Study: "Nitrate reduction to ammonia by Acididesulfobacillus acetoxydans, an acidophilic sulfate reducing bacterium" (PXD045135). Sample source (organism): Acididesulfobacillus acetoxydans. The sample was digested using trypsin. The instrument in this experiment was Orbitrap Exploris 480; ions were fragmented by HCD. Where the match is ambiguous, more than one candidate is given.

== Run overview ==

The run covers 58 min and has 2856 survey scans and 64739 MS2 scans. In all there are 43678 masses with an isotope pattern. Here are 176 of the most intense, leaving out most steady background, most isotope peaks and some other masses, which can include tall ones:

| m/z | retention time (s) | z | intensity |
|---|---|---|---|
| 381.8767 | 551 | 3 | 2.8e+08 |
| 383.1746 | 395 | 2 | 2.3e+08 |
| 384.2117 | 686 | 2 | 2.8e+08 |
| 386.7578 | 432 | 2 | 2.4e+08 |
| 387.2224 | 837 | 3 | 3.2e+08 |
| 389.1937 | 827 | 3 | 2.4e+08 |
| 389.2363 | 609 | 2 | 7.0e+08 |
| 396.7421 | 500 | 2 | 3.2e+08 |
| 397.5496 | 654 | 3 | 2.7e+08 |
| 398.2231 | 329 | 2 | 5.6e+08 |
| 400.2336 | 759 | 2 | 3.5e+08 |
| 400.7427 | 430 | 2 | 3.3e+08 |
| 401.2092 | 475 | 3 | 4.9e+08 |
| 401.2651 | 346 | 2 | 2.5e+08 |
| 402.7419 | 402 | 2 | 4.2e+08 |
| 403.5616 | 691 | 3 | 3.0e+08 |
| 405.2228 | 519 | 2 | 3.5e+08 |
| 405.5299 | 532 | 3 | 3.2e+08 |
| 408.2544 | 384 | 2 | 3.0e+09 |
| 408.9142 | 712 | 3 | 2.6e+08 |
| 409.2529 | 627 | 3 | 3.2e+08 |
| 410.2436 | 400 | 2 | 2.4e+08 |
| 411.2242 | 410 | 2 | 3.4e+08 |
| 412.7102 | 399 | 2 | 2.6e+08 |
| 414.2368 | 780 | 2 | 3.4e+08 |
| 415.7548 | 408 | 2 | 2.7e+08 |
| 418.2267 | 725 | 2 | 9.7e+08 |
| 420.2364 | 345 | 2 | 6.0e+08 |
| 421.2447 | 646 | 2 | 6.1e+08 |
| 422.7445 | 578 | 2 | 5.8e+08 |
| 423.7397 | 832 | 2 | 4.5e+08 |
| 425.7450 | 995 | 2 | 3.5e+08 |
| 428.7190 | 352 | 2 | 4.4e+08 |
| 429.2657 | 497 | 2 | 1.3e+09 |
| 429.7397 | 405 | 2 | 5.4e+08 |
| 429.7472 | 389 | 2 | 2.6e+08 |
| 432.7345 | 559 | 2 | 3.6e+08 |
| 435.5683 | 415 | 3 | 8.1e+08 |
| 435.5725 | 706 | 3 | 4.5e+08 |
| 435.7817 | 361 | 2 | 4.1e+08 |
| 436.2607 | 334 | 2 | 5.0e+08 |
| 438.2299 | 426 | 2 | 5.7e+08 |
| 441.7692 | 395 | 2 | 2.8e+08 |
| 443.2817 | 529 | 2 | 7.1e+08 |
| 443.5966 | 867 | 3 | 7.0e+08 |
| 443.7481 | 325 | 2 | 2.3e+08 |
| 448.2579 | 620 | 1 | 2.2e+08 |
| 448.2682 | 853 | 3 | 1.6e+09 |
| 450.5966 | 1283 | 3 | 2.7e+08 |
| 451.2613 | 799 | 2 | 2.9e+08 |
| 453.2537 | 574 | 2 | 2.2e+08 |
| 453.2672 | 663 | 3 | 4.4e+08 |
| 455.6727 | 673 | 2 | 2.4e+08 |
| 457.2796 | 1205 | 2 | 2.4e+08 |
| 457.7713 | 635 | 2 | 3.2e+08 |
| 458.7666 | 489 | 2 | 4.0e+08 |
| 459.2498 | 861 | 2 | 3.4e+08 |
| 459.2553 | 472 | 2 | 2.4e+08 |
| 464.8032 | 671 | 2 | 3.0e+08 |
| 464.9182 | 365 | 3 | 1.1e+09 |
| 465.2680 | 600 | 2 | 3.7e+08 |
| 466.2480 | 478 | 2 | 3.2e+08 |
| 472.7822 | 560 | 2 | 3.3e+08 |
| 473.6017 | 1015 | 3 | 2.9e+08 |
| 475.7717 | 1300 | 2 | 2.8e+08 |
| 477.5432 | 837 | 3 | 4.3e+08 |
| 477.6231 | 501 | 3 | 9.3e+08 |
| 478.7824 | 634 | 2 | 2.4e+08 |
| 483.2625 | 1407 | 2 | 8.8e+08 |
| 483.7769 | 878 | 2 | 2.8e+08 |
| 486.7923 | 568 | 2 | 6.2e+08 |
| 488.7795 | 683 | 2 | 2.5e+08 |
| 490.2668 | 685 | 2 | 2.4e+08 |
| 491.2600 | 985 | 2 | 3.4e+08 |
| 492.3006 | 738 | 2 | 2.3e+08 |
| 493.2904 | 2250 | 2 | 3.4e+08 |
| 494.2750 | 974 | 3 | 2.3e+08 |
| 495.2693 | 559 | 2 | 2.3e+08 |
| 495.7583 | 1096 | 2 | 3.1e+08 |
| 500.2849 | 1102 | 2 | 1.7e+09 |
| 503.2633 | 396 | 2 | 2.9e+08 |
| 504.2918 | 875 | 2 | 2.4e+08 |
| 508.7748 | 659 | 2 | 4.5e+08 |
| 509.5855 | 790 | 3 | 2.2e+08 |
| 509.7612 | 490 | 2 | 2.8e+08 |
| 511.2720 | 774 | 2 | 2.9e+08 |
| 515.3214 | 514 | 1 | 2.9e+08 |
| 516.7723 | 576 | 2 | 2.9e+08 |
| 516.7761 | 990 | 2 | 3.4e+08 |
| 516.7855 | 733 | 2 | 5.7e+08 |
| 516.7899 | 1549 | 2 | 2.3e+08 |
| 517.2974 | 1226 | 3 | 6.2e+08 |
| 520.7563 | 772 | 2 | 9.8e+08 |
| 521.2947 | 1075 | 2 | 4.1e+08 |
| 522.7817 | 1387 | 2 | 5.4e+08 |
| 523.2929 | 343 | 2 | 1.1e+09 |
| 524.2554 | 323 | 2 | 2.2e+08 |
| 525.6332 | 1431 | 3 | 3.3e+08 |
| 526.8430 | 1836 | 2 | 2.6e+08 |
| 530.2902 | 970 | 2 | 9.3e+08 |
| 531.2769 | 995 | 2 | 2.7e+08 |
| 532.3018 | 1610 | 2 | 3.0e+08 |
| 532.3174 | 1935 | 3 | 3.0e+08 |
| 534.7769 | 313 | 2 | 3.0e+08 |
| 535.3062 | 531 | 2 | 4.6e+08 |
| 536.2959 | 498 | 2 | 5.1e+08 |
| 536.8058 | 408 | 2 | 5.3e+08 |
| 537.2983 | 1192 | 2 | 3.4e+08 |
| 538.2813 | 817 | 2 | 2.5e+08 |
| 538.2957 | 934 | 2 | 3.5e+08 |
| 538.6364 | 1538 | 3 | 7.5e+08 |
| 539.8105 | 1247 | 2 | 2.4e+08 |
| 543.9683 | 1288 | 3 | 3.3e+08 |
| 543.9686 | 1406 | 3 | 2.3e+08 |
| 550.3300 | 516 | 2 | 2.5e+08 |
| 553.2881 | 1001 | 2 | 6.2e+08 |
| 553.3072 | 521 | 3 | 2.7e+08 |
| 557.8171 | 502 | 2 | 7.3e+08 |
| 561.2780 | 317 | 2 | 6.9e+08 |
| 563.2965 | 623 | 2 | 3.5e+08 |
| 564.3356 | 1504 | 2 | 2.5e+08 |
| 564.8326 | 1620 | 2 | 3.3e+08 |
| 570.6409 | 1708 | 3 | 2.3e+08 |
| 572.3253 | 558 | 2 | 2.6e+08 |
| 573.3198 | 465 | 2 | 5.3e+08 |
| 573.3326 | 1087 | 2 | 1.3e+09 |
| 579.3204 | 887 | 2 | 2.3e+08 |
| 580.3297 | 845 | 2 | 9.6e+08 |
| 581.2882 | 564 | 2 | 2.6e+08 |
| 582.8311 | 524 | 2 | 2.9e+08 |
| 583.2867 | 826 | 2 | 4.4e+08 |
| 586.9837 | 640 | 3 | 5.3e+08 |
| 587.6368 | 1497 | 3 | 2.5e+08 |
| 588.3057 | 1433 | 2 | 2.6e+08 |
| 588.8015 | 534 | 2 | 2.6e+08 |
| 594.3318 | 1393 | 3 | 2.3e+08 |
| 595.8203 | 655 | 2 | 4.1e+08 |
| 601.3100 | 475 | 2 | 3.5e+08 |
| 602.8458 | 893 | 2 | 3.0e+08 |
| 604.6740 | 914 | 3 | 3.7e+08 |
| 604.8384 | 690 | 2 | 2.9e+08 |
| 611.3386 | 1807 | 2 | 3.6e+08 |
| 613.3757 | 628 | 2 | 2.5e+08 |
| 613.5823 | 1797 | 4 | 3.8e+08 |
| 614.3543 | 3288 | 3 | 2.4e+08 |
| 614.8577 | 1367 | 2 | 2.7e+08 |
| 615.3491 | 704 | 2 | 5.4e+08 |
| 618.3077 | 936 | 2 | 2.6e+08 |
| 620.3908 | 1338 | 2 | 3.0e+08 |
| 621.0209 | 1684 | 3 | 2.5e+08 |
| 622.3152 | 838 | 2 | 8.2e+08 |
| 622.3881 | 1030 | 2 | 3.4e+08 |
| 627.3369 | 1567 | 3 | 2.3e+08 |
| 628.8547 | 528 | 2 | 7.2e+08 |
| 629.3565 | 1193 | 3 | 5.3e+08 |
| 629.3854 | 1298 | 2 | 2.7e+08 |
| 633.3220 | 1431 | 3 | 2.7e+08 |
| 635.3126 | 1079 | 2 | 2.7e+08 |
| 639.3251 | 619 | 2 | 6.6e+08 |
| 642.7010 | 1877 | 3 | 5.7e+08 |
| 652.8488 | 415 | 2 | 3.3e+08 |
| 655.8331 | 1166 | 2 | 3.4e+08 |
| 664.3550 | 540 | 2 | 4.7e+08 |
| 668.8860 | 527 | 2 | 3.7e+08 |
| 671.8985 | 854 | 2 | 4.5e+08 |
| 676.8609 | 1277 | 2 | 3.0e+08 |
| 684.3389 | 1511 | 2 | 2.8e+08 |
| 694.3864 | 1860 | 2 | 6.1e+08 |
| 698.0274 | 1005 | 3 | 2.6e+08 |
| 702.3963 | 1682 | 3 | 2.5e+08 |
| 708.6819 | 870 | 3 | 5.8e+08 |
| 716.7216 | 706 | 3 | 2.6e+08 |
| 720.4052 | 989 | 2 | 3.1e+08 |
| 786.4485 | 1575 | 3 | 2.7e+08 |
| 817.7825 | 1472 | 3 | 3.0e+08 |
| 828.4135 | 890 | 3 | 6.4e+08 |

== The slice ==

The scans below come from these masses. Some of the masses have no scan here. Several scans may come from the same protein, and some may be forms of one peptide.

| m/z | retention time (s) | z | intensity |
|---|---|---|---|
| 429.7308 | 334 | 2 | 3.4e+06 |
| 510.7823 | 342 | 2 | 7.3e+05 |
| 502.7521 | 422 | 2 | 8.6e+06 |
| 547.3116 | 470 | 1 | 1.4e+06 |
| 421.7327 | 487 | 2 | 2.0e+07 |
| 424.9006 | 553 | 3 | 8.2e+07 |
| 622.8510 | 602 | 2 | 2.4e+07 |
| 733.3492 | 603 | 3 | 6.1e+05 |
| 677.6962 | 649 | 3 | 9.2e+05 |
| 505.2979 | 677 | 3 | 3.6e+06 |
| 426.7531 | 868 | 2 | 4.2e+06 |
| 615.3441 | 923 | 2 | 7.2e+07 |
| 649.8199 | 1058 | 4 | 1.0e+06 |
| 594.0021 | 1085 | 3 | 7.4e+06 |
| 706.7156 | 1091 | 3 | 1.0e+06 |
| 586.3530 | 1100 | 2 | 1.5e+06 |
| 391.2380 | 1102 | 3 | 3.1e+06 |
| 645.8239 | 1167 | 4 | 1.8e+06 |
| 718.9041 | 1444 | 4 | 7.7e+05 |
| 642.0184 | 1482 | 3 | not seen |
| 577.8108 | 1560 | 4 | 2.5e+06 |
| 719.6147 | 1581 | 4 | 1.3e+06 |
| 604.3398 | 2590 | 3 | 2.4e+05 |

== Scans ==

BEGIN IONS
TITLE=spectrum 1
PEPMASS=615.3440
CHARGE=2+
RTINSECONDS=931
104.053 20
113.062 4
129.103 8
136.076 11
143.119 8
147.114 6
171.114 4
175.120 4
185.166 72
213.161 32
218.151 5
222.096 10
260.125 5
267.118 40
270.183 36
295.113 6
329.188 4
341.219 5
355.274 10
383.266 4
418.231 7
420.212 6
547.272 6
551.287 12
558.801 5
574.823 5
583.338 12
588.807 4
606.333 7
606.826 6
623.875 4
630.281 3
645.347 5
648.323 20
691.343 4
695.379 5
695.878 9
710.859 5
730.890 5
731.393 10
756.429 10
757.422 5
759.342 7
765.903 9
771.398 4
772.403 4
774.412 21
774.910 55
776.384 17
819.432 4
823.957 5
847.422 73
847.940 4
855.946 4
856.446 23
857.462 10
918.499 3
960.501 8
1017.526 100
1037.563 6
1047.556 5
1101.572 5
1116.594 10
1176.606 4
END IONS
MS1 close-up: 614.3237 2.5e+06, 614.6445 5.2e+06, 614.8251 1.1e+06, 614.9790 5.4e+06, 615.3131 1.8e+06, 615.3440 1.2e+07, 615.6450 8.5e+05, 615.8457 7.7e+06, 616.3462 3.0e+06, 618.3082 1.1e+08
Peaks accounted for: {"y1": 147.114, "y2": 218.151, "y4": 418.231, "y5": 547.272, "y6": 648.323, "y7": 776.384, "y8": 847.422, "y9": 960.501, "y10": 1017.526, "y11": 1116.594, "y11^2+": 558.801, "b2": 213.161, "b3": 270.183, "b4": 383.266, "y1-H2O": 129.103, "y3-H2O": 329.188, "a2": 185.166, "a4": 355.274, "prec-H2O^2+": 606.333, "prec-NH3^2+": 606.826, "int(GI-CO)": 143.119, "int(GI)": 171.114, "int(VGIA)": 341.219}
ID: IVGIAQTEAEAK
Match probability: 0.99
Not ruled out: none close
Protein: Ribonuclease Y (rny, A0A8S0WH74)
Probably mixed in: MYSATLEQVKRDSGEK (3+), giving b2 295.113, y4 420.212, y6 691.343, y7 819.432, y8 918.499

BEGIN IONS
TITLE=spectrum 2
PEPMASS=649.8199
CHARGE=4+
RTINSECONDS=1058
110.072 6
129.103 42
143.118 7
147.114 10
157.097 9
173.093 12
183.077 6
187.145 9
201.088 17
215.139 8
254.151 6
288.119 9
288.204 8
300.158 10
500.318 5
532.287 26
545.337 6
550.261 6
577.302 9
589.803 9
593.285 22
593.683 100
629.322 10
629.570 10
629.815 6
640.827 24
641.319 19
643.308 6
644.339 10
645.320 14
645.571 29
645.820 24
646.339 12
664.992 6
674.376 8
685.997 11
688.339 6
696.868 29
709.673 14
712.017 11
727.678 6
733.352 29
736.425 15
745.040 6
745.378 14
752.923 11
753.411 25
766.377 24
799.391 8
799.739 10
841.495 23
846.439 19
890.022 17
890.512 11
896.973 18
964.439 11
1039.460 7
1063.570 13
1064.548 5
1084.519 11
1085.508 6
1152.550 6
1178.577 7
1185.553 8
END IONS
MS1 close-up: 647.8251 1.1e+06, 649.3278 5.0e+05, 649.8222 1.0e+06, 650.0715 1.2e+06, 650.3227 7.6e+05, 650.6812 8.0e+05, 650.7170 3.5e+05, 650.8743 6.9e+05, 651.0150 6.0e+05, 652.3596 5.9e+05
Peaks accounted for: {"y2": 288.204, "y4": 545.337, "y5": 674.376, "y9^2+": 577.302, "y15^2+": 964.439, "y16^3+": 685.997, "y17^3+": 709.673, "y18^3+": 733.352, "y19^3+": 766.377, "y20^3+": 799.391, "b2": 201.088, "b3": 300.158, "b2-H2O": 183.077, "a2": 173.093, "prec-H2O^4+": 645.320, "prec-NH3^4+": 645.571, "immonium H": 110.072, "prec-NH3^4+ isotope": 645.820}
ID: EAVVAAKEETMHM(ox)HNEVEKEIR
Match probability: 0.45
Not ruled out: EAVVAAKEETM(ox)HMHNEVEKEIR (0.40)
Protein: Ribonuclease Y (rny, A0A8S0WH74)

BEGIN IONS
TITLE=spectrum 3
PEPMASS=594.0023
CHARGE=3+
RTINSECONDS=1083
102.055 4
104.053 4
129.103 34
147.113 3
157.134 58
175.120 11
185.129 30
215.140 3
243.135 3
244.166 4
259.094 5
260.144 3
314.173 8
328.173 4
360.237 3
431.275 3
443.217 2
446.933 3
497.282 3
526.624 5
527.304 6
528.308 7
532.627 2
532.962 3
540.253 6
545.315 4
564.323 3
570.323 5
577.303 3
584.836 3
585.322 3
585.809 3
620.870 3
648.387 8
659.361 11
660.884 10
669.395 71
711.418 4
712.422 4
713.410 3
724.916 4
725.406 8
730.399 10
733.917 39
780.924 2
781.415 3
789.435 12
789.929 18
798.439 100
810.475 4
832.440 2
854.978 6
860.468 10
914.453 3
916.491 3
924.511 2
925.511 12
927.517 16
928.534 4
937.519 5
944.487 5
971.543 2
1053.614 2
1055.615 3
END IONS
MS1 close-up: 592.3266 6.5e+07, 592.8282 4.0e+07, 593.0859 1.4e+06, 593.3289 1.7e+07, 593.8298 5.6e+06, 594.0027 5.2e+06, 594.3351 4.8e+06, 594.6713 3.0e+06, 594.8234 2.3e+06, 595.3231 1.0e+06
Peaks accounted for: nothing assigned
ID: unknown

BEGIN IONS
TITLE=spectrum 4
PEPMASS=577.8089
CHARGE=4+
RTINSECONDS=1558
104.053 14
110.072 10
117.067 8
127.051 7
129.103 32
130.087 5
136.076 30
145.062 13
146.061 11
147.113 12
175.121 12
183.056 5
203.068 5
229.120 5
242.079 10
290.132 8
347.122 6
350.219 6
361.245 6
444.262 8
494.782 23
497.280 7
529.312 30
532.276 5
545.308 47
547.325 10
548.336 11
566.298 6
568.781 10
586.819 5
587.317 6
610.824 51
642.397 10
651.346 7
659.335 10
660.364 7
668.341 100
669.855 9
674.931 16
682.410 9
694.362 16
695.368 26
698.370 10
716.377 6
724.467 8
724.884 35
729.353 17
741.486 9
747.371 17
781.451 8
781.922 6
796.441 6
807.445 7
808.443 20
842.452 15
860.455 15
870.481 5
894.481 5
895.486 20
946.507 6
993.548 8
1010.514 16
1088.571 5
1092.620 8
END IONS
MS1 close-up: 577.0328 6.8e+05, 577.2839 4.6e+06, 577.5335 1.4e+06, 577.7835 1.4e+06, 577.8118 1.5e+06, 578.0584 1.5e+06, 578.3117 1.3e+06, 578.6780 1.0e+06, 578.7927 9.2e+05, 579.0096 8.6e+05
Peaks accounted for: {"y1": 175.121, "y6^2+": 350.219, "y8^2+": 444.262, "y9^2+": 494.782, "y10^2+": 545.308, "y11^2+": 610.824, "y12^2+": 668.341, "y13^2+": 724.884, "b7": 747.371, "b8": 860.455, "b10": 1088.571, "y6-NH3": 682.410, "y8-NH3": 870.481, "y12-H2O^2+": 659.335, "y13-NH3^2+": 716.377, "b6-H2O": 566.298, "b8-H2O": 842.452, "int(ID)": 229.120, "int(PGTYL)": 532.276, "immonium M": 104.053, "immonium Y": 136.076}
ID: EAKPGTYLIDMTTSTPSLARR
Match probability: 0.90
Not ruled out: none close
Protein: 2-hydroxy-3-oxopropionate reductase (DEACI_1128, A0A8S0Y2A9)
Probably mixed in: GSDSIM(ox)WTLK (2+), giving b2 145.062, y1 147.113, b4 347.122, y3 361.245, y4 547.325, y5 694.362, y6 807.445, y7 894.481

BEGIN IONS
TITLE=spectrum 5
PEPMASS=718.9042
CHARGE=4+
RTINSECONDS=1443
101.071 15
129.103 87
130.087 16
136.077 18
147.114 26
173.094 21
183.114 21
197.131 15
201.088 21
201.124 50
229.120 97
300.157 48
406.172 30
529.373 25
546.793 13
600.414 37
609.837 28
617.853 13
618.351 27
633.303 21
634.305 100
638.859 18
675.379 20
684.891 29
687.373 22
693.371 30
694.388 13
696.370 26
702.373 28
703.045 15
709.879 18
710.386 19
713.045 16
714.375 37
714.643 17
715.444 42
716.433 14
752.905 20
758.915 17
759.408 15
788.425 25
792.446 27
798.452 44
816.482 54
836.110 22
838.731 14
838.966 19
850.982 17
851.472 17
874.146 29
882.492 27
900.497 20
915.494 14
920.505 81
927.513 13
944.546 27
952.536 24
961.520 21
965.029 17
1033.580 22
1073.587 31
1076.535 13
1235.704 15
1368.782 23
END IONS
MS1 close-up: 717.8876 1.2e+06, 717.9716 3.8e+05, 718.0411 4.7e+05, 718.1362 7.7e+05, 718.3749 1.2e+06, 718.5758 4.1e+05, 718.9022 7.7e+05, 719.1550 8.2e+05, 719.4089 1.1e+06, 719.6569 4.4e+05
Peaks accounted for: {"y1": 147.114, "y5": 529.373, "y6": 600.414, "y7": 715.444, "y8": 816.482, "y9": 944.546, "y10": 1073.587, "y13": 1368.782, "y13^2+": 684.891, "y26^3+": 920.505, "b2": 229.120, "b3": 300.157, "b13^2+": 696.370, "b14^2+": 752.905, "b16^2+": 850.982, "b17^2+": 900.497, "b18^2+": 965.029, "y1-H2O": 129.103, "y1-NH3": 130.087, "y9-NH3": 927.513, "b13-H2O^2+": 687.373, "b15-H2O^2+": 792.446, "a2": 201.124, "prec-NH3^4+": 714.643, "int(PV)": 197.131, "immonium Q": 101.071}
ID: LDALAQEGAKEKHIPVVEQTDAGLLVK
Match probability: 0.99
Not ruled out: none close
Protein: Desulfoferrodoxin (DEACI_0924, A0A8S0WEM5)

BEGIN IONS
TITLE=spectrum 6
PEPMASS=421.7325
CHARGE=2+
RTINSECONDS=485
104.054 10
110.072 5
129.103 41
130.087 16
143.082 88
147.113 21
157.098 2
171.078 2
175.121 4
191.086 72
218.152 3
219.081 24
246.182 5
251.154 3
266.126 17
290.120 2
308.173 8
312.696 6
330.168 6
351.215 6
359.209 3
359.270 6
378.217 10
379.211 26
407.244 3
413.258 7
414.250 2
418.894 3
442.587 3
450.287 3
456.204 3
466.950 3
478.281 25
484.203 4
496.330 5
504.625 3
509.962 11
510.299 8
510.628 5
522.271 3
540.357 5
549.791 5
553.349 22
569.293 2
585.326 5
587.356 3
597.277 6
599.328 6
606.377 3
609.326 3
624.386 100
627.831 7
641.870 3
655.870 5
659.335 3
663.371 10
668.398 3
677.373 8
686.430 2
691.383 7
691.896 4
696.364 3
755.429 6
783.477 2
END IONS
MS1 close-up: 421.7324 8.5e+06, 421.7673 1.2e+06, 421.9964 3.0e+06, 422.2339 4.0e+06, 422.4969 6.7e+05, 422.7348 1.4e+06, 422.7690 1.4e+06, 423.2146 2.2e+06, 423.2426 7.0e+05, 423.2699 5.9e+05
Peaks accounted for: {"y1": 147.113, "y2": 246.182, "y3": 359.270, "y4": 496.330, "y5": 553.349, "y6": 624.386, "y6^2+": 312.696, "y7": 755.429, "y7^2+": 378.217, "b2": 219.081, "b3": 290.120, "b5": 484.203, "b6": 597.277, "b7": 696.364, "y1-H2O": 129.103, "y1-NH3": 130.087, "a2": 191.086, "a5": 456.204, "a6": 569.293, "int(HL)": 251.154, "int(AGH)": 266.126, "int(GHL)": 308.173, "int(AGHL)": 379.211, "int(GHLV)": 407.244, "immonium M": 104.054, "immonium H": 110.072}
ID: SMAGHLVK
Match probability: 0.99
Not ruled out: none close
Protein: 2-hydroxy-3-oxopropionate reductase (DEACI_1128, A0A8S0Y2A9)

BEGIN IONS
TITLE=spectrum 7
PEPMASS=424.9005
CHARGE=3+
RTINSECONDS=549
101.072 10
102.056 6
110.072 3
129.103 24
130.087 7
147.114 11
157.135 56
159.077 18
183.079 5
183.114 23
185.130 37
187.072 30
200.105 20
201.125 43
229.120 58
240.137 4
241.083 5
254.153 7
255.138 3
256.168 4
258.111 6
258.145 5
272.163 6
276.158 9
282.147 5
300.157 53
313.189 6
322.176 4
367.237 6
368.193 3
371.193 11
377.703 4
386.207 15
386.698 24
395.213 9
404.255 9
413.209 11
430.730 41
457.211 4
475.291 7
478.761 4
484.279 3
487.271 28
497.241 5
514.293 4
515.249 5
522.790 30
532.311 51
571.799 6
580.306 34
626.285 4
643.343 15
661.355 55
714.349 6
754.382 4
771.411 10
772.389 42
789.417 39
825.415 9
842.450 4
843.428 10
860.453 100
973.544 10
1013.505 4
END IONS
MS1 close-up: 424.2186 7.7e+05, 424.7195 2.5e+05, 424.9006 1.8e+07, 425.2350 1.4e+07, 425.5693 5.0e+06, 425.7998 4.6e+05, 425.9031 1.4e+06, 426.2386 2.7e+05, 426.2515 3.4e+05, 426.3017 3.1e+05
Relative to scan 5, the neutral mass is about 1599.91 Da lighter. Recurring here: scan 5's b2, b3 and y1.
Peaks accounted for: {"y1": 147.114, "y2": 276.158, "y3": 404.255, "y4": 475.291, "y5": 532.311, "y6": 661.355, "y7": 789.417, "y7^2+": 395.213, "y8": 860.453, "y8^2+": 430.730, "y9": 973.544, "y9^2+": 487.271, "y10^2+": 522.790, "y11^2+": 580.306, "b2": 229.120, "b3": 300.157, "b5": 484.279, "y1-H2O": 129.103, "y1-NH3": 130.087, "y2-H2O": 258.145, "y6-H2O": 643.343, "y6-H2O^2+": 322.176, "y7-H2O": 771.411, "y7-NH3": 772.389, "y7-H2O^2+": 386.207, "y7-NH3^2+": 386.698, "y8-H2O": 842.450, "y8-NH3": 843.428, "y9-NH3^2+": 478.761, "b3-H2O": 282.147, "a2": 201.125, "a3": 272.163, "int(AL-CO)": 157.135, "int(DA-CO)": 159.077, "int(AL)": 185.130, "int(DA)": 187.072, "int(AQ)": 200.105, "int(ALA)": 256.168, "int(QE)": 258.111, "int(LAQ)": 313.189, "int(DALA)": 371.193, "immonium Q": 101.072, "immonium E": 102.056}
ID: LDALAQEGAKEK
Match probability: 0.99
Not ruled out: none close
Protein: Desulfoferrodoxin (DEACI_0924, A0A8S0WEM5)

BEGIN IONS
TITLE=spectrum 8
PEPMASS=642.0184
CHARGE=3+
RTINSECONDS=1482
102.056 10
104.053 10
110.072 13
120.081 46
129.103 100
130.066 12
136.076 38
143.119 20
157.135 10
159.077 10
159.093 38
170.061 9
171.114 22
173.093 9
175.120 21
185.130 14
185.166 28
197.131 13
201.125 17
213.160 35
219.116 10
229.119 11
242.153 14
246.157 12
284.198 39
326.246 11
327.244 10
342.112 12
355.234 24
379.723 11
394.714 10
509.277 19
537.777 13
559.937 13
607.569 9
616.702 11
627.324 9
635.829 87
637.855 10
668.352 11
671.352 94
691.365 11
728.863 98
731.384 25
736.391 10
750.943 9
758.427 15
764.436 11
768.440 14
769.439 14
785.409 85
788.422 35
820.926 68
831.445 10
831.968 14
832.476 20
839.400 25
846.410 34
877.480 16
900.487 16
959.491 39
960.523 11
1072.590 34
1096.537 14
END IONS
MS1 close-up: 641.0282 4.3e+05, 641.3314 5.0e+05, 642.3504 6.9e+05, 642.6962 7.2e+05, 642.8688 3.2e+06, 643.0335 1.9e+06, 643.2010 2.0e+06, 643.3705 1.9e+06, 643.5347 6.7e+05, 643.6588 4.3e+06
Peaks accounted for: {"y1": 175.120, "y2": 246.157, "y7": 758.427, "y7^2+": 379.723, "y11^2+": 537.777, "y13^2+": 635.829, "y14^2+": 671.352, "y15^2+": 728.863, "y16^2+": 785.409, "y17^2+": 820.926, "y18^2+": 877.480, "b2": 171.114, "b3": 284.198, "b4": 355.234, "y13-NH3^2+": 627.324, "b18-NH3^2+": 831.445, "a2": 143.119, "a4": 327.244, "int(LA-CO)": 157.135, "int(LA)": 185.130, "int(PV)": 197.131, "int(LD-CO)": 201.125, "int(LD)": 229.119, "immonium E": 102.056}
ID: GLLALDAPVSGGDVGAREAR
Match probability: 0.99
Not ruled out: none close
Protein: 2-hydroxy-3-oxopropionate reductase (DEACI_1128, A0A8S0Y2A9)

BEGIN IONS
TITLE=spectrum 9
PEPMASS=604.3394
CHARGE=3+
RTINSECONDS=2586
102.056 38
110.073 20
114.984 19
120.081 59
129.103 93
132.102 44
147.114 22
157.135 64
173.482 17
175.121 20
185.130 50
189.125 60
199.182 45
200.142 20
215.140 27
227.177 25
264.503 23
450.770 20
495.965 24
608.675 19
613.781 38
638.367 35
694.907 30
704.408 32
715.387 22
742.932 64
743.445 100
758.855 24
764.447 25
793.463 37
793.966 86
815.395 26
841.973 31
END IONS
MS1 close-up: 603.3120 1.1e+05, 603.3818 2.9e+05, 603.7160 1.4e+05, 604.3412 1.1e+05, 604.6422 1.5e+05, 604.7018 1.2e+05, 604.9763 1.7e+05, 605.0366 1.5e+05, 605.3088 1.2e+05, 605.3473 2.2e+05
Peaks accounted for: nothing assigned
ID: no confident match

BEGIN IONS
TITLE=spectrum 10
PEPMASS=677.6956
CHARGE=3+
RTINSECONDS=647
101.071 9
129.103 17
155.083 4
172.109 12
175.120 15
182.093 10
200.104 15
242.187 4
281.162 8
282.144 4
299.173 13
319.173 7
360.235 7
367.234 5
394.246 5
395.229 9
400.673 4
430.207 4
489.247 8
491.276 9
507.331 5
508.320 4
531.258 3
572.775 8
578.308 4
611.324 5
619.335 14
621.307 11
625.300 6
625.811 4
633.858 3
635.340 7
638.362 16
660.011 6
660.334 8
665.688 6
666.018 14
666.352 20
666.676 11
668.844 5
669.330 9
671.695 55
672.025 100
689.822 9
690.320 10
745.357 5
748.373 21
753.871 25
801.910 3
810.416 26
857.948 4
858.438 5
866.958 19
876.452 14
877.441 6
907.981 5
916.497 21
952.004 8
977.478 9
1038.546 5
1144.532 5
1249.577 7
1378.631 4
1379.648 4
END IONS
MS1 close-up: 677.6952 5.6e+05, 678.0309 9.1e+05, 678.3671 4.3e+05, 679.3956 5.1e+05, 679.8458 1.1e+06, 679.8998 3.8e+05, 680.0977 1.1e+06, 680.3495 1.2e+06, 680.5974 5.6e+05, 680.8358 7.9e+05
Peaks accounted for: {"y1": 175.120, "y3": 360.235, "y4": 491.276, "y5": 619.335, "y6": 748.373, "y7": 876.452, "y8": 977.478, "y8^2+": 489.247, "y11": 1249.577, "y11^2+": 625.300, "y12": 1378.631, "y12^2+": 689.822, "y13^2+": 753.871, "y14^2+": 810.416, "y15^2+": 866.958, "y15^3+": 578.308, "y16^2+": 916.497, "y16^3+": 611.324, "y17^2+": 952.004, "b2": 200.104, "b3": 299.173, "y7-H2O": 858.438, "y7-NH3^2+": 430.207, "y10-H2O": 1144.532, "y10-H2O^2+": 572.775, "y13-NH3^2+": 745.357, "y14-NH3^2+": 801.910, "y15-H2O^2+": 857.948, "y16-NH3^2+": 907.981, "b2-H2O": 182.093, "b3-H2O": 281.162, "b3-NH3": 282.144, "b4-H2O": 394.246, "b4-NH3": 395.229, "b5-H2O": 507.331, "b5-NH3": 508.320, "a1": 101.071, "a2": 172.109, "prec-H2O^3+": 671.695, "prec-NH3^3+": 672.025, "int(LK)": 242.187, "y12^2+ isotope": 690.320}
ID: QAVILKESGQTQEQMGKR
Match probability: 0.99
Not ruled out: none close
Protein: RNA polymerase sigma factor, region 3/4 (DEACI_0538, A0A8S0WL96)

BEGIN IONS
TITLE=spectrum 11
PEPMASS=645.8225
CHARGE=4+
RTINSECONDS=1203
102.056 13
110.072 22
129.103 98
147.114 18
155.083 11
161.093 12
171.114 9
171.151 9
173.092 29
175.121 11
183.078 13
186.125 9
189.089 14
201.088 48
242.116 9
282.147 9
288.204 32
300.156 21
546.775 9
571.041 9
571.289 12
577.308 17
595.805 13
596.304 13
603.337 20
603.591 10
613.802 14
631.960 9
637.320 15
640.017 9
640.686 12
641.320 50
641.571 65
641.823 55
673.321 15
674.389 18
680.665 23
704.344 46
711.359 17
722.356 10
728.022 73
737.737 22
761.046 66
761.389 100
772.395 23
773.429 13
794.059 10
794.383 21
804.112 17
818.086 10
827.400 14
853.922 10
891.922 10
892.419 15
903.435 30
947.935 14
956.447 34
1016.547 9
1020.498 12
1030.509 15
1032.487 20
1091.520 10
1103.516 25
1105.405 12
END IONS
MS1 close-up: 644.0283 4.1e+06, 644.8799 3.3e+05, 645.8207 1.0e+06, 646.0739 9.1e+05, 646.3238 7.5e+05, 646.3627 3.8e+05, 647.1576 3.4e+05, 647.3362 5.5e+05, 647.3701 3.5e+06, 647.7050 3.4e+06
Peaks accounted for: {"y1": 175.121, "y2": 288.204, "y5": 674.389, "y8": 1016.547, "y9^2+": 577.308, "y11^2+": 711.359, "y13^2+": 827.400, "y14^2+": 891.922, "y15^2+": 956.447, "y16^2+": 1020.498, "y16^3+": 680.665, "y17^3+": 704.344, "y18^2+": 1091.520, "y18^3+": 728.022, "y19^3+": 761.046, "y19^4+": 571.041, "y20^3+": 794.059, "y20^4+": 595.805, "b2": 201.088, "b3": 300.156, "y15-NH3^2+": 947.935, "b2-H2O": 183.078, "b3-H2O": 282.147, "b11-H2O^2+": 571.289, "a1": 102.056, "a2": 173.092, "prec-H2O^4+": 641.320, "prec-NH3^4+": 641.571, "int(AV)": 171.114, "immonium H": 110.072, "prec-NH3^4+ isotope": 641.823, "y14^2+ isotope": 892.419}
ID: EAVVAAKEETMHMHNEVEKEIR
Match probability: 0.99
Not ruled out: none close
Protein: Ribonuclease Y (rny, A0A8S0WH74)

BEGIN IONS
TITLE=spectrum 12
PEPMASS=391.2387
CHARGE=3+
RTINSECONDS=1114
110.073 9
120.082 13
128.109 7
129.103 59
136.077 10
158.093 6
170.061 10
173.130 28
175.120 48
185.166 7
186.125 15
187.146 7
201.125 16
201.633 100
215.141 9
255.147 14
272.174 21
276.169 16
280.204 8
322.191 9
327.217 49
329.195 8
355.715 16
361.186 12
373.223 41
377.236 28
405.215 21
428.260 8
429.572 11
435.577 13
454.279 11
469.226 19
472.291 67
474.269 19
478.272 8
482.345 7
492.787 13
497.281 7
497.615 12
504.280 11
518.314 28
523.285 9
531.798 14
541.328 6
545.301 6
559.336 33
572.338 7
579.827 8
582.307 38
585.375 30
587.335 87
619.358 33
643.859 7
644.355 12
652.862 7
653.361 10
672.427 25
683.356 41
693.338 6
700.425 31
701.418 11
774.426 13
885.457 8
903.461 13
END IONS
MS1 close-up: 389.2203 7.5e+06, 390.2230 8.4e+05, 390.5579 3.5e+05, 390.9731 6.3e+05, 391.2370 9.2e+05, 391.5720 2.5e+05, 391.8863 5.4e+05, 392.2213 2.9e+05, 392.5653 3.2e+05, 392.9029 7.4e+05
Peaks accounted for: {"y1": 175.120, "y2": 272.174, "y3": 373.223, "y4": 472.291, "y5": 585.375, "b3": 327.217, "b5": 587.335, "b6": 700.425, "y1-NH3": 158.093, "y2-NH3": 255.147, "y4-H2O": 454.279, "a5": 559.336, "a6": 672.427, "immonium Y": 136.077}
ID: RLGPYLVTPR
Match probability: 0.99
Not ruled out: none close
Protein: Cobalt-precorrin-3B C(17)-methyltransferase (DEACI_2577, A0A8S0XC25)

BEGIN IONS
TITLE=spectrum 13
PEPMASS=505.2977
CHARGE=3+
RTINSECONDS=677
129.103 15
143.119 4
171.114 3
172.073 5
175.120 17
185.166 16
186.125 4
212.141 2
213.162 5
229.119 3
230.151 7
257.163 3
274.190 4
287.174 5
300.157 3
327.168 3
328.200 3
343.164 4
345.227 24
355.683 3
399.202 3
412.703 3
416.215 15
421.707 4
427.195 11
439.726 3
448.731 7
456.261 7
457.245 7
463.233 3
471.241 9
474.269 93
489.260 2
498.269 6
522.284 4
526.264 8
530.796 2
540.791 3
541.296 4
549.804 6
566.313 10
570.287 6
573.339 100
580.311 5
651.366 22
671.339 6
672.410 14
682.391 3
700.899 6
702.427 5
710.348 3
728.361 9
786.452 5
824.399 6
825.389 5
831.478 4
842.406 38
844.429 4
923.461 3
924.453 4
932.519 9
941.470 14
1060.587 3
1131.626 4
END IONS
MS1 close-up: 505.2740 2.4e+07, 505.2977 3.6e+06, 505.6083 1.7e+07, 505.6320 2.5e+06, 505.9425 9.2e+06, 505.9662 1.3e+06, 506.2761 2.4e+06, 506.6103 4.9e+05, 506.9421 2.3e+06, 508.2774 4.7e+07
Relative to scan 1, the neutral mass is about 284.20 Da heavier. Shared peaks include that scan's b2. Moved by the same mass: scan 1's y4 to 702.427 (y6 here), y5 to 831.478 (y7 here), y6 to 932.519 (y8 here), y7 to 1060.587 (y9 here), y8 to 1131.626 (y10 here).
Peaks accounted for: {"y1": 175.120, "y6": 702.427, "y7": 831.478, "y8": 932.519, "y9": 1060.587, "y9^2+": 530.796, "y10": 1131.626, "y10^2+": 566.313, "y12^2+": 651.366, "y13^2+": 700.899, "b2": 213.162, "y9-NH3^2+": 522.284, "a2": 185.166}
ID: IVGIAQTEAEAKKR
Match probability: 0.99
Not ruled out: none close
Protein: Ribonuclease Y (rny, A0A8S0WH74)
Probably mixed in: TKGEPGTGNVVEAVR (3+), giving b2 230.151, y2 274.190, b3 287.174, y3 345.227, b4 416.215, y4 474.269, y5 573.339, b7 671.339, y6 672.410, b8 728.361, y7 786.452, b9 842.406, b10 941.470

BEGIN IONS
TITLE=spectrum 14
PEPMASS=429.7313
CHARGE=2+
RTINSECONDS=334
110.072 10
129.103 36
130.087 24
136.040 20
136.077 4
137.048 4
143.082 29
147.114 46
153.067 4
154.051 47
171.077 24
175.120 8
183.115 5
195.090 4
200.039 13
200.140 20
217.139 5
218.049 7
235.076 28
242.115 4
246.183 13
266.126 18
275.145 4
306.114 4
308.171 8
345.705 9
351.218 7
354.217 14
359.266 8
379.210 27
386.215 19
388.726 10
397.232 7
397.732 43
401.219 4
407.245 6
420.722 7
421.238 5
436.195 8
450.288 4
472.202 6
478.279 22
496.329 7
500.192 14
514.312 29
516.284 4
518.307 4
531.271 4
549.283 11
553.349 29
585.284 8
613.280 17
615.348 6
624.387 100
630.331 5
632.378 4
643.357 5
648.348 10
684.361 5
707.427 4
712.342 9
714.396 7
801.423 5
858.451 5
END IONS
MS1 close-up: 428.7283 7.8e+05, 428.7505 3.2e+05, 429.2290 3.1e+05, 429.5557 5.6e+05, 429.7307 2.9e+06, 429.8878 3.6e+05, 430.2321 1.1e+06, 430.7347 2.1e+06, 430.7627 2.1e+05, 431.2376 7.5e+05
Compared with scan 6, the neutral mass is about 16.00 Da heavier. Shared peaks include that scan's y1, y2, y3, y4, y5 and y6. Moved by the same mass, divided by the ion's charge: scan 6's b2 to 235.076, b3 to 306.114, b5 to 500.192, b6 to 613.280, y7^2+ to 386.215.
Peaks accounted for: {"y1": 147.114, "y2": 246.183, "y3": 359.266, "y4": 496.329, "y5": 553.349, "y6": 624.387, "y7^2+": 386.215, "b2": 235.076, "b3": 306.114, "b5": 500.192, "b6": 613.280, "b7": 712.342, "y1-H2O": 129.103, "y1-NH3": 130.087, "y7-CH4SO": 707.427, "y7-CH4SO^2+": 354.217, "b2-CH4SO": 171.077, "b3-CH4SO": 242.115, "b5-CH4SO": 436.195, "b6-CH4SO": 549.283, "b7-CH4SO": 648.348, "a5": 472.202, "a6": 585.284, "prec-CH4SO^2+": 397.732, "prec-H2O^2+": 420.722, "prec": 858.451, "int(AGH)": 266.126, "int(GHL)": 308.171, "int(AGHL)": 379.210, "int(GHLV)": 407.245, "immonium H": 110.072}
ID: SM(ox)AGHLVK
Match probability: 0.99
Not ruled out: none close
Protein: 2-hydroxy-3-oxopropionate reductase (DEACI_1128, A0A8S0Y2A9)

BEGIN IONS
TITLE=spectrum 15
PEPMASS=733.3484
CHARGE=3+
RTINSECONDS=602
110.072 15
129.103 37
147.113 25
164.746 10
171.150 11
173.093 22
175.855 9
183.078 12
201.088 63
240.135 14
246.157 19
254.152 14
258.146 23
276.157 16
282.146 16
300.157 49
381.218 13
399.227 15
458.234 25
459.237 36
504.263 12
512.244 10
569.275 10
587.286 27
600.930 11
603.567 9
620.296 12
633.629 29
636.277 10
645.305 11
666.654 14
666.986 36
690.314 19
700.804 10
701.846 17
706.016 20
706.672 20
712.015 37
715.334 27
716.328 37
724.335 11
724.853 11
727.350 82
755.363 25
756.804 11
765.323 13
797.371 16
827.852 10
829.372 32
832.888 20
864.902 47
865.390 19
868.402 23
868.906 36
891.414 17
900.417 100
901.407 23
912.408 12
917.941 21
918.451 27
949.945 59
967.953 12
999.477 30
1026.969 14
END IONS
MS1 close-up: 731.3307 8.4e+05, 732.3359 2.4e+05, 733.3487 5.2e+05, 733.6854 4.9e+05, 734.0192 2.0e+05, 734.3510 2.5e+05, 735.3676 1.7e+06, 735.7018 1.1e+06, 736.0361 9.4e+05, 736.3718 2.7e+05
Against scan 11, the neutral mass is about 382.24 Da lighter. Shared peaks include scan 11's b2 and b3. Moved by the same mass, divided by the ion's charge: scan 11's y13^2+ to 636.277 (y10^2+ here), y14^2+ to 700.804 (y11^2+ here), y15^2+ to 765.323 (y12^2+ here), y16^2+ to 829.372 (y13^2+ here), y18^2+ to 900.417 (y15^2+ here).
Peaks accounted for: {"y1": 147.113, "y2": 276.157, "y4": 504.263, "y6": 755.363, "y8^2+": 512.244, "y10^2+": 636.277, "y11^2+": 700.804, "y12^2+": 765.323, "y13^2+": 829.372, "y14^2+": 864.902, "y15^2+": 900.417, "y16^2+": 949.945, "y16^3+": 633.629, "y17^2+": 999.477, "y17^3+": 666.654, "b2": 201.088, "b3": 300.157, "b4": 399.227, "b16^2+": 912.408, "y1-H2O": 129.103, "y2-H2O": 258.146, "y7-H2O": 868.402, "y12-NH3^2+": 756.804, "y13-CH4SO^2+": 797.371, "y14-CH4SO^2+": 832.888, "y15-H2O^2+": 891.414, "y16-CH4SO^2+": 917.941, "b2-H2O": 183.078, "b3-H2O": 282.146, "b4-H2O": 381.218, "a2": 173.093, "prec-CH4SO^3+": 712.015, "prec-H2O^3+": 727.350, "immonium H": 110.072, "y16-CH4SO^2+ isotope": 918.451}
ID: EAVVAAKEETM(ox)HMHNEVEK
Match probability: 0.85
Not ruled out: EAVVAAKEETMHM(ox)HNEVEK (0.15)
Protein: Ribonuclease Y (rny, A0A8S0WH74)

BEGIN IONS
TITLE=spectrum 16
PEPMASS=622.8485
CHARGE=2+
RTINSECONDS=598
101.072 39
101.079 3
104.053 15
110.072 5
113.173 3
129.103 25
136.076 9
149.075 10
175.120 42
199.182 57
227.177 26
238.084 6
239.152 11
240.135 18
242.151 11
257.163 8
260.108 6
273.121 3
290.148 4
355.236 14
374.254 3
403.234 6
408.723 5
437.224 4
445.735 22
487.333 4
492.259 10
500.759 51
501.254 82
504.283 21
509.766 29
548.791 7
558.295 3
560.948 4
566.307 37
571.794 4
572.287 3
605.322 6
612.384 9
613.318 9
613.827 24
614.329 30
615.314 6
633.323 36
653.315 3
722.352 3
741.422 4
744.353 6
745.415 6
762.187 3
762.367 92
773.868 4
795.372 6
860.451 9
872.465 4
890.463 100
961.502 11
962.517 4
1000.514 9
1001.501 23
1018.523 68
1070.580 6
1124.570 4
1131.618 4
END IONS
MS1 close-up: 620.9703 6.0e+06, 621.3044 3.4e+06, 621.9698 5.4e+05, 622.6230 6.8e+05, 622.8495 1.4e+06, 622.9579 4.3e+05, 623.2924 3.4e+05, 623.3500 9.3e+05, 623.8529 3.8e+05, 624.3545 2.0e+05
Peaks accounted for: {"y1": 175.120, "y2": 290.148, "y3": 403.234, "y4": 504.283, "y5": 633.323, "y6": 762.367, "y7": 890.463, "y7^2+": 445.735, "y8": 1018.523, "y8^2+": 509.766, "y9^2+": 566.307, "b2": 227.177, "b3": 355.236, "b6": 741.422, "b9": 1070.580, "y2-NH3": 273.121, "y5-H2O": 615.314, "y6-H2O": 744.353, "y7-NH3^2+": 437.224, "y8-H2O": 1000.514, "y8-NH3": 1001.501, "y8-H2O^2+": 500.759, "y8-NH3^2+": 501.254, "a2": 199.182, "int(LQ)": 242.151, "int(QK)": 257.163, "immonium Q": 101.072}
ID: LLQKEETLDR
Match probability: 0.99
Not ruled out: none close
Protein: Ribonuclease Y (rny, A0A8S0WH74)

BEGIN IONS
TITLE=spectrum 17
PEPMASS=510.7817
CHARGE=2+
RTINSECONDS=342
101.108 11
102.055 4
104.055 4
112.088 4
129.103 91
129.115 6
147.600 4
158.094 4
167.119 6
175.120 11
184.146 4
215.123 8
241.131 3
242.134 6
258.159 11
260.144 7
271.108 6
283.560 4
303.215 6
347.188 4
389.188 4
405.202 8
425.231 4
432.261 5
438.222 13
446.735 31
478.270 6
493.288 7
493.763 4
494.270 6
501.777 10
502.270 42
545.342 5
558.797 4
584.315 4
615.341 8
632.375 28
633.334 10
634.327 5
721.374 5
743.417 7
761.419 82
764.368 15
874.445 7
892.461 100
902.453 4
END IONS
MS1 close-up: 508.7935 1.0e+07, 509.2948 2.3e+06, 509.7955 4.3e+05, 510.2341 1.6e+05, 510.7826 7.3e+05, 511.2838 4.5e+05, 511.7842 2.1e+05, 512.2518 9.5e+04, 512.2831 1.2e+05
Peaks accounted for: {"y2": 303.215, "y3": 432.261, "y4": 545.342, "y5": 632.375, "y6": 761.419, "y7": 892.461, "y7^2+": 446.735, "b2": 260.144, "b3": 389.188, "b7": 874.445, "y1-H2O": 129.103, "y6-H2O": 743.417, "y7-NH3^2+": 438.222, "b2-H2O": 242.134, "a1": 101.108, "prec-H2O^2+": 501.777, "prec-NH3^2+": 502.270, "immonium E": 102.055, "immonium M": 104.055, "immonium R-NH3": 112.088, "immonium R": 129.115}
ID: KMESLERK
Match probability: 0.99
Not ruled out: none close
Protein: Ribonuclease Y (rny, A0A8S0WH74)

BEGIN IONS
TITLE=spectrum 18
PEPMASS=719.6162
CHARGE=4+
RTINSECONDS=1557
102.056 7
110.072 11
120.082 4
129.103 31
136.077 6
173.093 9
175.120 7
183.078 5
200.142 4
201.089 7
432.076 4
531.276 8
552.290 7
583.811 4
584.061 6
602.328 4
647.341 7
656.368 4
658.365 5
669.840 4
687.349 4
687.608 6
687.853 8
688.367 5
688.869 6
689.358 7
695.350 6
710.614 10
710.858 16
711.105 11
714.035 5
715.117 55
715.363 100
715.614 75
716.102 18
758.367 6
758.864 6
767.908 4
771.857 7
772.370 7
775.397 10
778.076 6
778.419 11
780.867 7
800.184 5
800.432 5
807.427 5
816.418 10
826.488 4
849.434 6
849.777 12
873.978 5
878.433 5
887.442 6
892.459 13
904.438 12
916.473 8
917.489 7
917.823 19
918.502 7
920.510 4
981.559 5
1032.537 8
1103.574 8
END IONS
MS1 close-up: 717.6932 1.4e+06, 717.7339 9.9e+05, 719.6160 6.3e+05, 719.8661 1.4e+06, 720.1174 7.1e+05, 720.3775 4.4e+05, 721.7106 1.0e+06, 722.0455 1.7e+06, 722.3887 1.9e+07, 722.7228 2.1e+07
Peaks accounted for: {"y1": 175.120, "y5": 647.341, "y6": 775.397, "y7": 904.438, "y8": 1032.537, "y9": 1103.574, "y9^2+": 552.290, "y11^2+": 658.365, "y19^3+": 778.076, "y20^3+": 816.418, "y21^3+": 849.434, "y22^3+": 892.459, "y23^4+": 687.349, "b2": 201.089, "b13^2+": 780.867, "y6-NH3": 758.367, "b2-H2O": 183.078, "b13-H2O^2+": 771.857, "b15-NH3^2+": 878.433, "a1": 102.056, "a2": 173.093, "prec-H2O^4+": 715.117, "prec-NH3^4+": 715.363, "int(AK)": 200.142, "immonium H": 110.072, "prec-NH3^4+ isotope": 715.614, "y21^3+ isotope": 849.777}
ID: EAEVDHQREELSHLVAKEQTELER
Match probability: 0.90
Not ruled out: none close
Protein: Ribonuclease Y (rny, A0A8S0WH74)

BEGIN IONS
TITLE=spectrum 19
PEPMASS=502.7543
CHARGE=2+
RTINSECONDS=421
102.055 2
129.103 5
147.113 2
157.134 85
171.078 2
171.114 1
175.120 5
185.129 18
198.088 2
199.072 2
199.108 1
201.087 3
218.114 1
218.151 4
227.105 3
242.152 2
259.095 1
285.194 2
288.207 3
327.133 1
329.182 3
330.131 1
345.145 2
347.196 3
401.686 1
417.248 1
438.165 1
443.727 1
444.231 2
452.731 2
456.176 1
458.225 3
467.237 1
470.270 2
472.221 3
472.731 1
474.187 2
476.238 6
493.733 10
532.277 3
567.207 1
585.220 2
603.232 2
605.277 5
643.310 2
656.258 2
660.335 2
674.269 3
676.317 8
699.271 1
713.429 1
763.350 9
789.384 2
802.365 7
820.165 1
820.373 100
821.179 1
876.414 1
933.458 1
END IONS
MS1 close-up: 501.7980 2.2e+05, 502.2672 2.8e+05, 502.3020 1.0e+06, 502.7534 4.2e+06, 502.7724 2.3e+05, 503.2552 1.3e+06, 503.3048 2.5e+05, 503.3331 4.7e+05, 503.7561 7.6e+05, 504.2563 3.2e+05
Peaks accounted for: {"y1": 147.113, "y2": 218.151, "y3": 347.196, "y4": 476.238, "y5": 605.277, "y6": 676.317, "y7": 763.350, "y8": 820.373, "y9": 933.458, "y9^2+": 467.237, "b2": 185.129, "b3": 242.152, "b4": 329.182, "y1-H2O": 129.103, "y4-H2O": 458.225, "y8-H2O": 802.365, "y8-H2O^2+": 401.686, "a2": 157.134, "int(IG)": 171.114, "int(AE)": 201.087, "int(EE)": 259.095, "int(AEE)": 330.131, "immonium E": 102.055}
ID: AIGSAEEEAK
Match probability: 0.99
Not ruled out: none close
Protein: Ribonuclease Y (rny, A0A8S0WH74)
Probably mixed in: QSEQDEIR (2+), giving y1 175.120, y2 288.207, b3 345.145, y3 417.248, y4 532.277, y5 660.335, y6 789.384, y7 876.414

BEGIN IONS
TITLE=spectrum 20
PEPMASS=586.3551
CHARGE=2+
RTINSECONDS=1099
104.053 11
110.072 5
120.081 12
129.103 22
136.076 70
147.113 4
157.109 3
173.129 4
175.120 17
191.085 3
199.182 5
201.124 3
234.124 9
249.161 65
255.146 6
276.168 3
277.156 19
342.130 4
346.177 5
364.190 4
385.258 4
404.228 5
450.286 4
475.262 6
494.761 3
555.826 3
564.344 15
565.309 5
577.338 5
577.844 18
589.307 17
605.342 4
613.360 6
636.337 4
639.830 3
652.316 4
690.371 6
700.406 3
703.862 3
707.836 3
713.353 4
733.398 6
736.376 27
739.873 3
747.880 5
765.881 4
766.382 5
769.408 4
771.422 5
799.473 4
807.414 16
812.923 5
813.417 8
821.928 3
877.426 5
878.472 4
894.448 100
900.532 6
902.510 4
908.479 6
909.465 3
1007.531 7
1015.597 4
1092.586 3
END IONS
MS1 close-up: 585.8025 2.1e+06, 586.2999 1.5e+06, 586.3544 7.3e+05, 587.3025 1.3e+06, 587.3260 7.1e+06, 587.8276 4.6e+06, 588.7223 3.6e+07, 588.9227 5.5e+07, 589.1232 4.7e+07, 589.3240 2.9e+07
Peaks accounted for: {"y1": 175.120, "y8": 902.510, "y9": 1015.597, "b6": 700.406, "b7": 799.473, "b8": 900.532, "y1-H2O": 157.109, "y2-NH3": 255.146, "prec-H2O^2+": 577.338, "prec-NH3^2+": 577.844, "immonium Y": 136.076}
ID: RLGPYLVTPR
Match probability: 0.99
Not ruled out: none close
Protein: Cobalt-precorrin-3B C(17)-methyltransferase (DEACI_2577, A0A8S0XC25)
Probably mixed in: YLSAFNAQTR (2+), giving y2 276.168, b2 277.156, b3 364.190, y3 404.228, y4 475.262, y5 589.307, y6 736.376, y7 807.414, y8 894.448, y9 1007.531

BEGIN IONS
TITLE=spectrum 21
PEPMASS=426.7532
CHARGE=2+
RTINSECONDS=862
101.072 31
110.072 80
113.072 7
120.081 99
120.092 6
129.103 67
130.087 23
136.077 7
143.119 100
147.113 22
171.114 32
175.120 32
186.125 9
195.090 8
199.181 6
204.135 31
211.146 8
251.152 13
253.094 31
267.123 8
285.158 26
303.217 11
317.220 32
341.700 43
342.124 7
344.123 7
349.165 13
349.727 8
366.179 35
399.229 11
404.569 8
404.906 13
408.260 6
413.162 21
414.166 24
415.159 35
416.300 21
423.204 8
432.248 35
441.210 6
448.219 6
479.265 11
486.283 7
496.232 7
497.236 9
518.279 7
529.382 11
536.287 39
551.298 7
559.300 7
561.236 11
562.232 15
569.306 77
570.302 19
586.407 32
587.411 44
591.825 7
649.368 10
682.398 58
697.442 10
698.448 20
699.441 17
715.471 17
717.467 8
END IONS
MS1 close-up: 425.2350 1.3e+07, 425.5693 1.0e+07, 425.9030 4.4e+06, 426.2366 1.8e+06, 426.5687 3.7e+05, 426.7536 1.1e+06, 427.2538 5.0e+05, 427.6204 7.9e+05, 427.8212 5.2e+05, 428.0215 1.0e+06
Peaks accounted for: {"y1": 147.113, "y2": 204.135, "y3": 317.220, "y4": 432.248, "y5": 569.306, "y5^2+": 285.158, "y6": 682.398, "y6^2+": 341.700, "b2": 171.114, "b5": 536.287, "b6": 649.368, "y1-H2O": 129.103, "y1-NH3": 130.087, "y2-H2O": 186.125, "y5-H2O": 551.298, "b5-H2O": 518.279, "a2": 143.119, "int(LH)": 251.152, "int(HD)": 253.094, "int(LHD)": 366.179, "int(HDIG)": 423.204, "int(LLHD)": 479.265, "immonium H": 110.072}
ID: GLLHDIGK
Match probability: 0.50
Not ruled out: GLLHDLGK (0.50)
Protein: Ribonuclease Y (rny, A0A8S0WH74)

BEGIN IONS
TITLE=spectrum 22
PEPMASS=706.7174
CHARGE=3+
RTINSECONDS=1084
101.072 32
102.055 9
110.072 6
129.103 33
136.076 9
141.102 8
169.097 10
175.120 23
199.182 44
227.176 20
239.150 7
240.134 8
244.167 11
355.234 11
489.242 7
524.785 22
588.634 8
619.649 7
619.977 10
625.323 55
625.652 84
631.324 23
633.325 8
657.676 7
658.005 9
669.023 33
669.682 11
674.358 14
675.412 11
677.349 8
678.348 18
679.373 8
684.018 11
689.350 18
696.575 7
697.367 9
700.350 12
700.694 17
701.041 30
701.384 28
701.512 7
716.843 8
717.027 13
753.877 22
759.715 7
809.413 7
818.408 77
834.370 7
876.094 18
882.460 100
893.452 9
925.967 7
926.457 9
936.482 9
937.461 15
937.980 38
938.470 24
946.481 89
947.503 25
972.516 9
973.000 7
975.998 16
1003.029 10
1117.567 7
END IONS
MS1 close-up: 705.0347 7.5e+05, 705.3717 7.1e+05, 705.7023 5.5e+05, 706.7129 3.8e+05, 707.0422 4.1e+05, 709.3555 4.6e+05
Relative to scan 16, the neutral mass is about 873.45 Da heavier. Recurring here: that scan's b2, b3 and y1. Moved by the same mass, divided by the ion's charge: scan 16's y7^2+ to 882.460 (y14^2+ here), y8^2+ to 946.481 (y15^2+ here), y9^2+ to 1003.029 (y16^2+ here).
Peaks accounted for: {"y1": 175.120, "y5": 633.325, "y8^2+": 524.785, "y12^2+": 753.877, "y13^2+": 818.408, "y14^2+": 882.460, "y15^2+": 946.481, "y15^3+": 631.324, "y16^2+": 1003.029, "y16^3+": 669.023, "b2": 227.176, "b3": 355.234, "b16^2+": 972.516, "y13-H2O^2+": 809.413, "y15-NH3^2+": 937.980, "a2": 199.182, "prec-NH3^3+": 701.041, "immonium Q": 101.072, "immonium E": 102.055}
ID: LLQKEETLDRKMESLER
Match probability: 0.99
Not ruled out: none close
Protein: Ribonuclease Y (rny, A0A8S0WH74)

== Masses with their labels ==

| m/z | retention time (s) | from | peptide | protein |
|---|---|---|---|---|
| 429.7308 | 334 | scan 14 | SM(ox)AGHLVK | 2-hydroxy-3-oxopropionate reductase (A0A8S0Y2A9) |
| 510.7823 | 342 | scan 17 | KMESLERK | rny |
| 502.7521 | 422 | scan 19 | AIGSAEEEAK | rny |
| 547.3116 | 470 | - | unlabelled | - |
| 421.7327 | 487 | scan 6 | SMAGHLVK | 2-hydroxy-3-oxopropionate reductase (A0A8S0Y2A9) |
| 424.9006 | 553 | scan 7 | LDALAQEGAKEK | Desulfoferrodoxin (A0A8S0WEM5) |
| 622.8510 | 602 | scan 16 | LLQKEETLDR | rny |
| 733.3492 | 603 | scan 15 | EAVVAAKEETM(ox)HMHNEVEK (site uncertain) | rny |
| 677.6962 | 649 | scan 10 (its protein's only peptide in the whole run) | QAVILKESGQTQEQMGKR | RNA polymerase sigma factor, region 3/4 (A0A8S0WL96) (rests on one peptide) |
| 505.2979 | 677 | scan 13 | IVGIAQTEAEAKKR | rny |
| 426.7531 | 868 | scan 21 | GLLHDIGK (I or L uncertain) | rny |
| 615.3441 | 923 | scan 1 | IVGIAQTEAEAK | rny |
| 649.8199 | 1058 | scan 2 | EAVVAAKEETMHM(ox)HNEVEKEIR (site uncertain) | rny |
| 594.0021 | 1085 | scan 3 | unlabelled | - |
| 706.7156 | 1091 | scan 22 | LLQKEETLDRKMESLER | rny |
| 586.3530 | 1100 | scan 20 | RLGPYLVTPR | Cobalt-precorrin-3B C(17)-methyltransferase (A0A8S0XC25) |
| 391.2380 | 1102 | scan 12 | RLGPYLVTPR | Cobalt-precorrin-3B C(17)-methyltransferase (A0A8S0XC25) |
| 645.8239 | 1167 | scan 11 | EAVVAAKEETMHMHNEVEKEIR | rny |
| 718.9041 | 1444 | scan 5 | LDALAQEGAKEKHIPVVEQTDAGLLVK | Desulfoferrodoxin (A0A8S0WEM5) |
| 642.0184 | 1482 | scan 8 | GLLALDAPVSGGDVGAREAR | 2-hydroxy-3-oxopropionate reductase (A0A8S0Y2A9) |
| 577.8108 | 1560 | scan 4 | EAKPGTYLIDMTTSTPSLARR | 2-hydroxy-3-oxopropionate reductase (A0A8S0Y2A9) |
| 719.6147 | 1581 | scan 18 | EAEVDHQREELSHLVAKEQTELER | rny |
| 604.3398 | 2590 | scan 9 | unlabelled | - |

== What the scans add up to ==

- Scans 1, 2, 11, 13, 15, 16, 17, 18, 19, 21 and 22: 10 peptides of Ribonuclease Y (rny, A0A8S0WH74). These scans cover residues 35-44, 46-81, 94-111, 119-142 and 361-368 of its 516 residues.
- Scans 4, 6, 8 and 14: 3 peptides of 2-hydroxy-3-oxopropionate reductase (DEACI_1128, A0A8S0Y2A9). These scans cover residues 21-28, 90-110 and 119-138 of its 303 residues.
- Scans 5 and 7: 2 peptides of Desulfoferrodoxin (DEACI_0924, A0A8S0WEM5). These scans cover residues 37-63 of its 126 residues.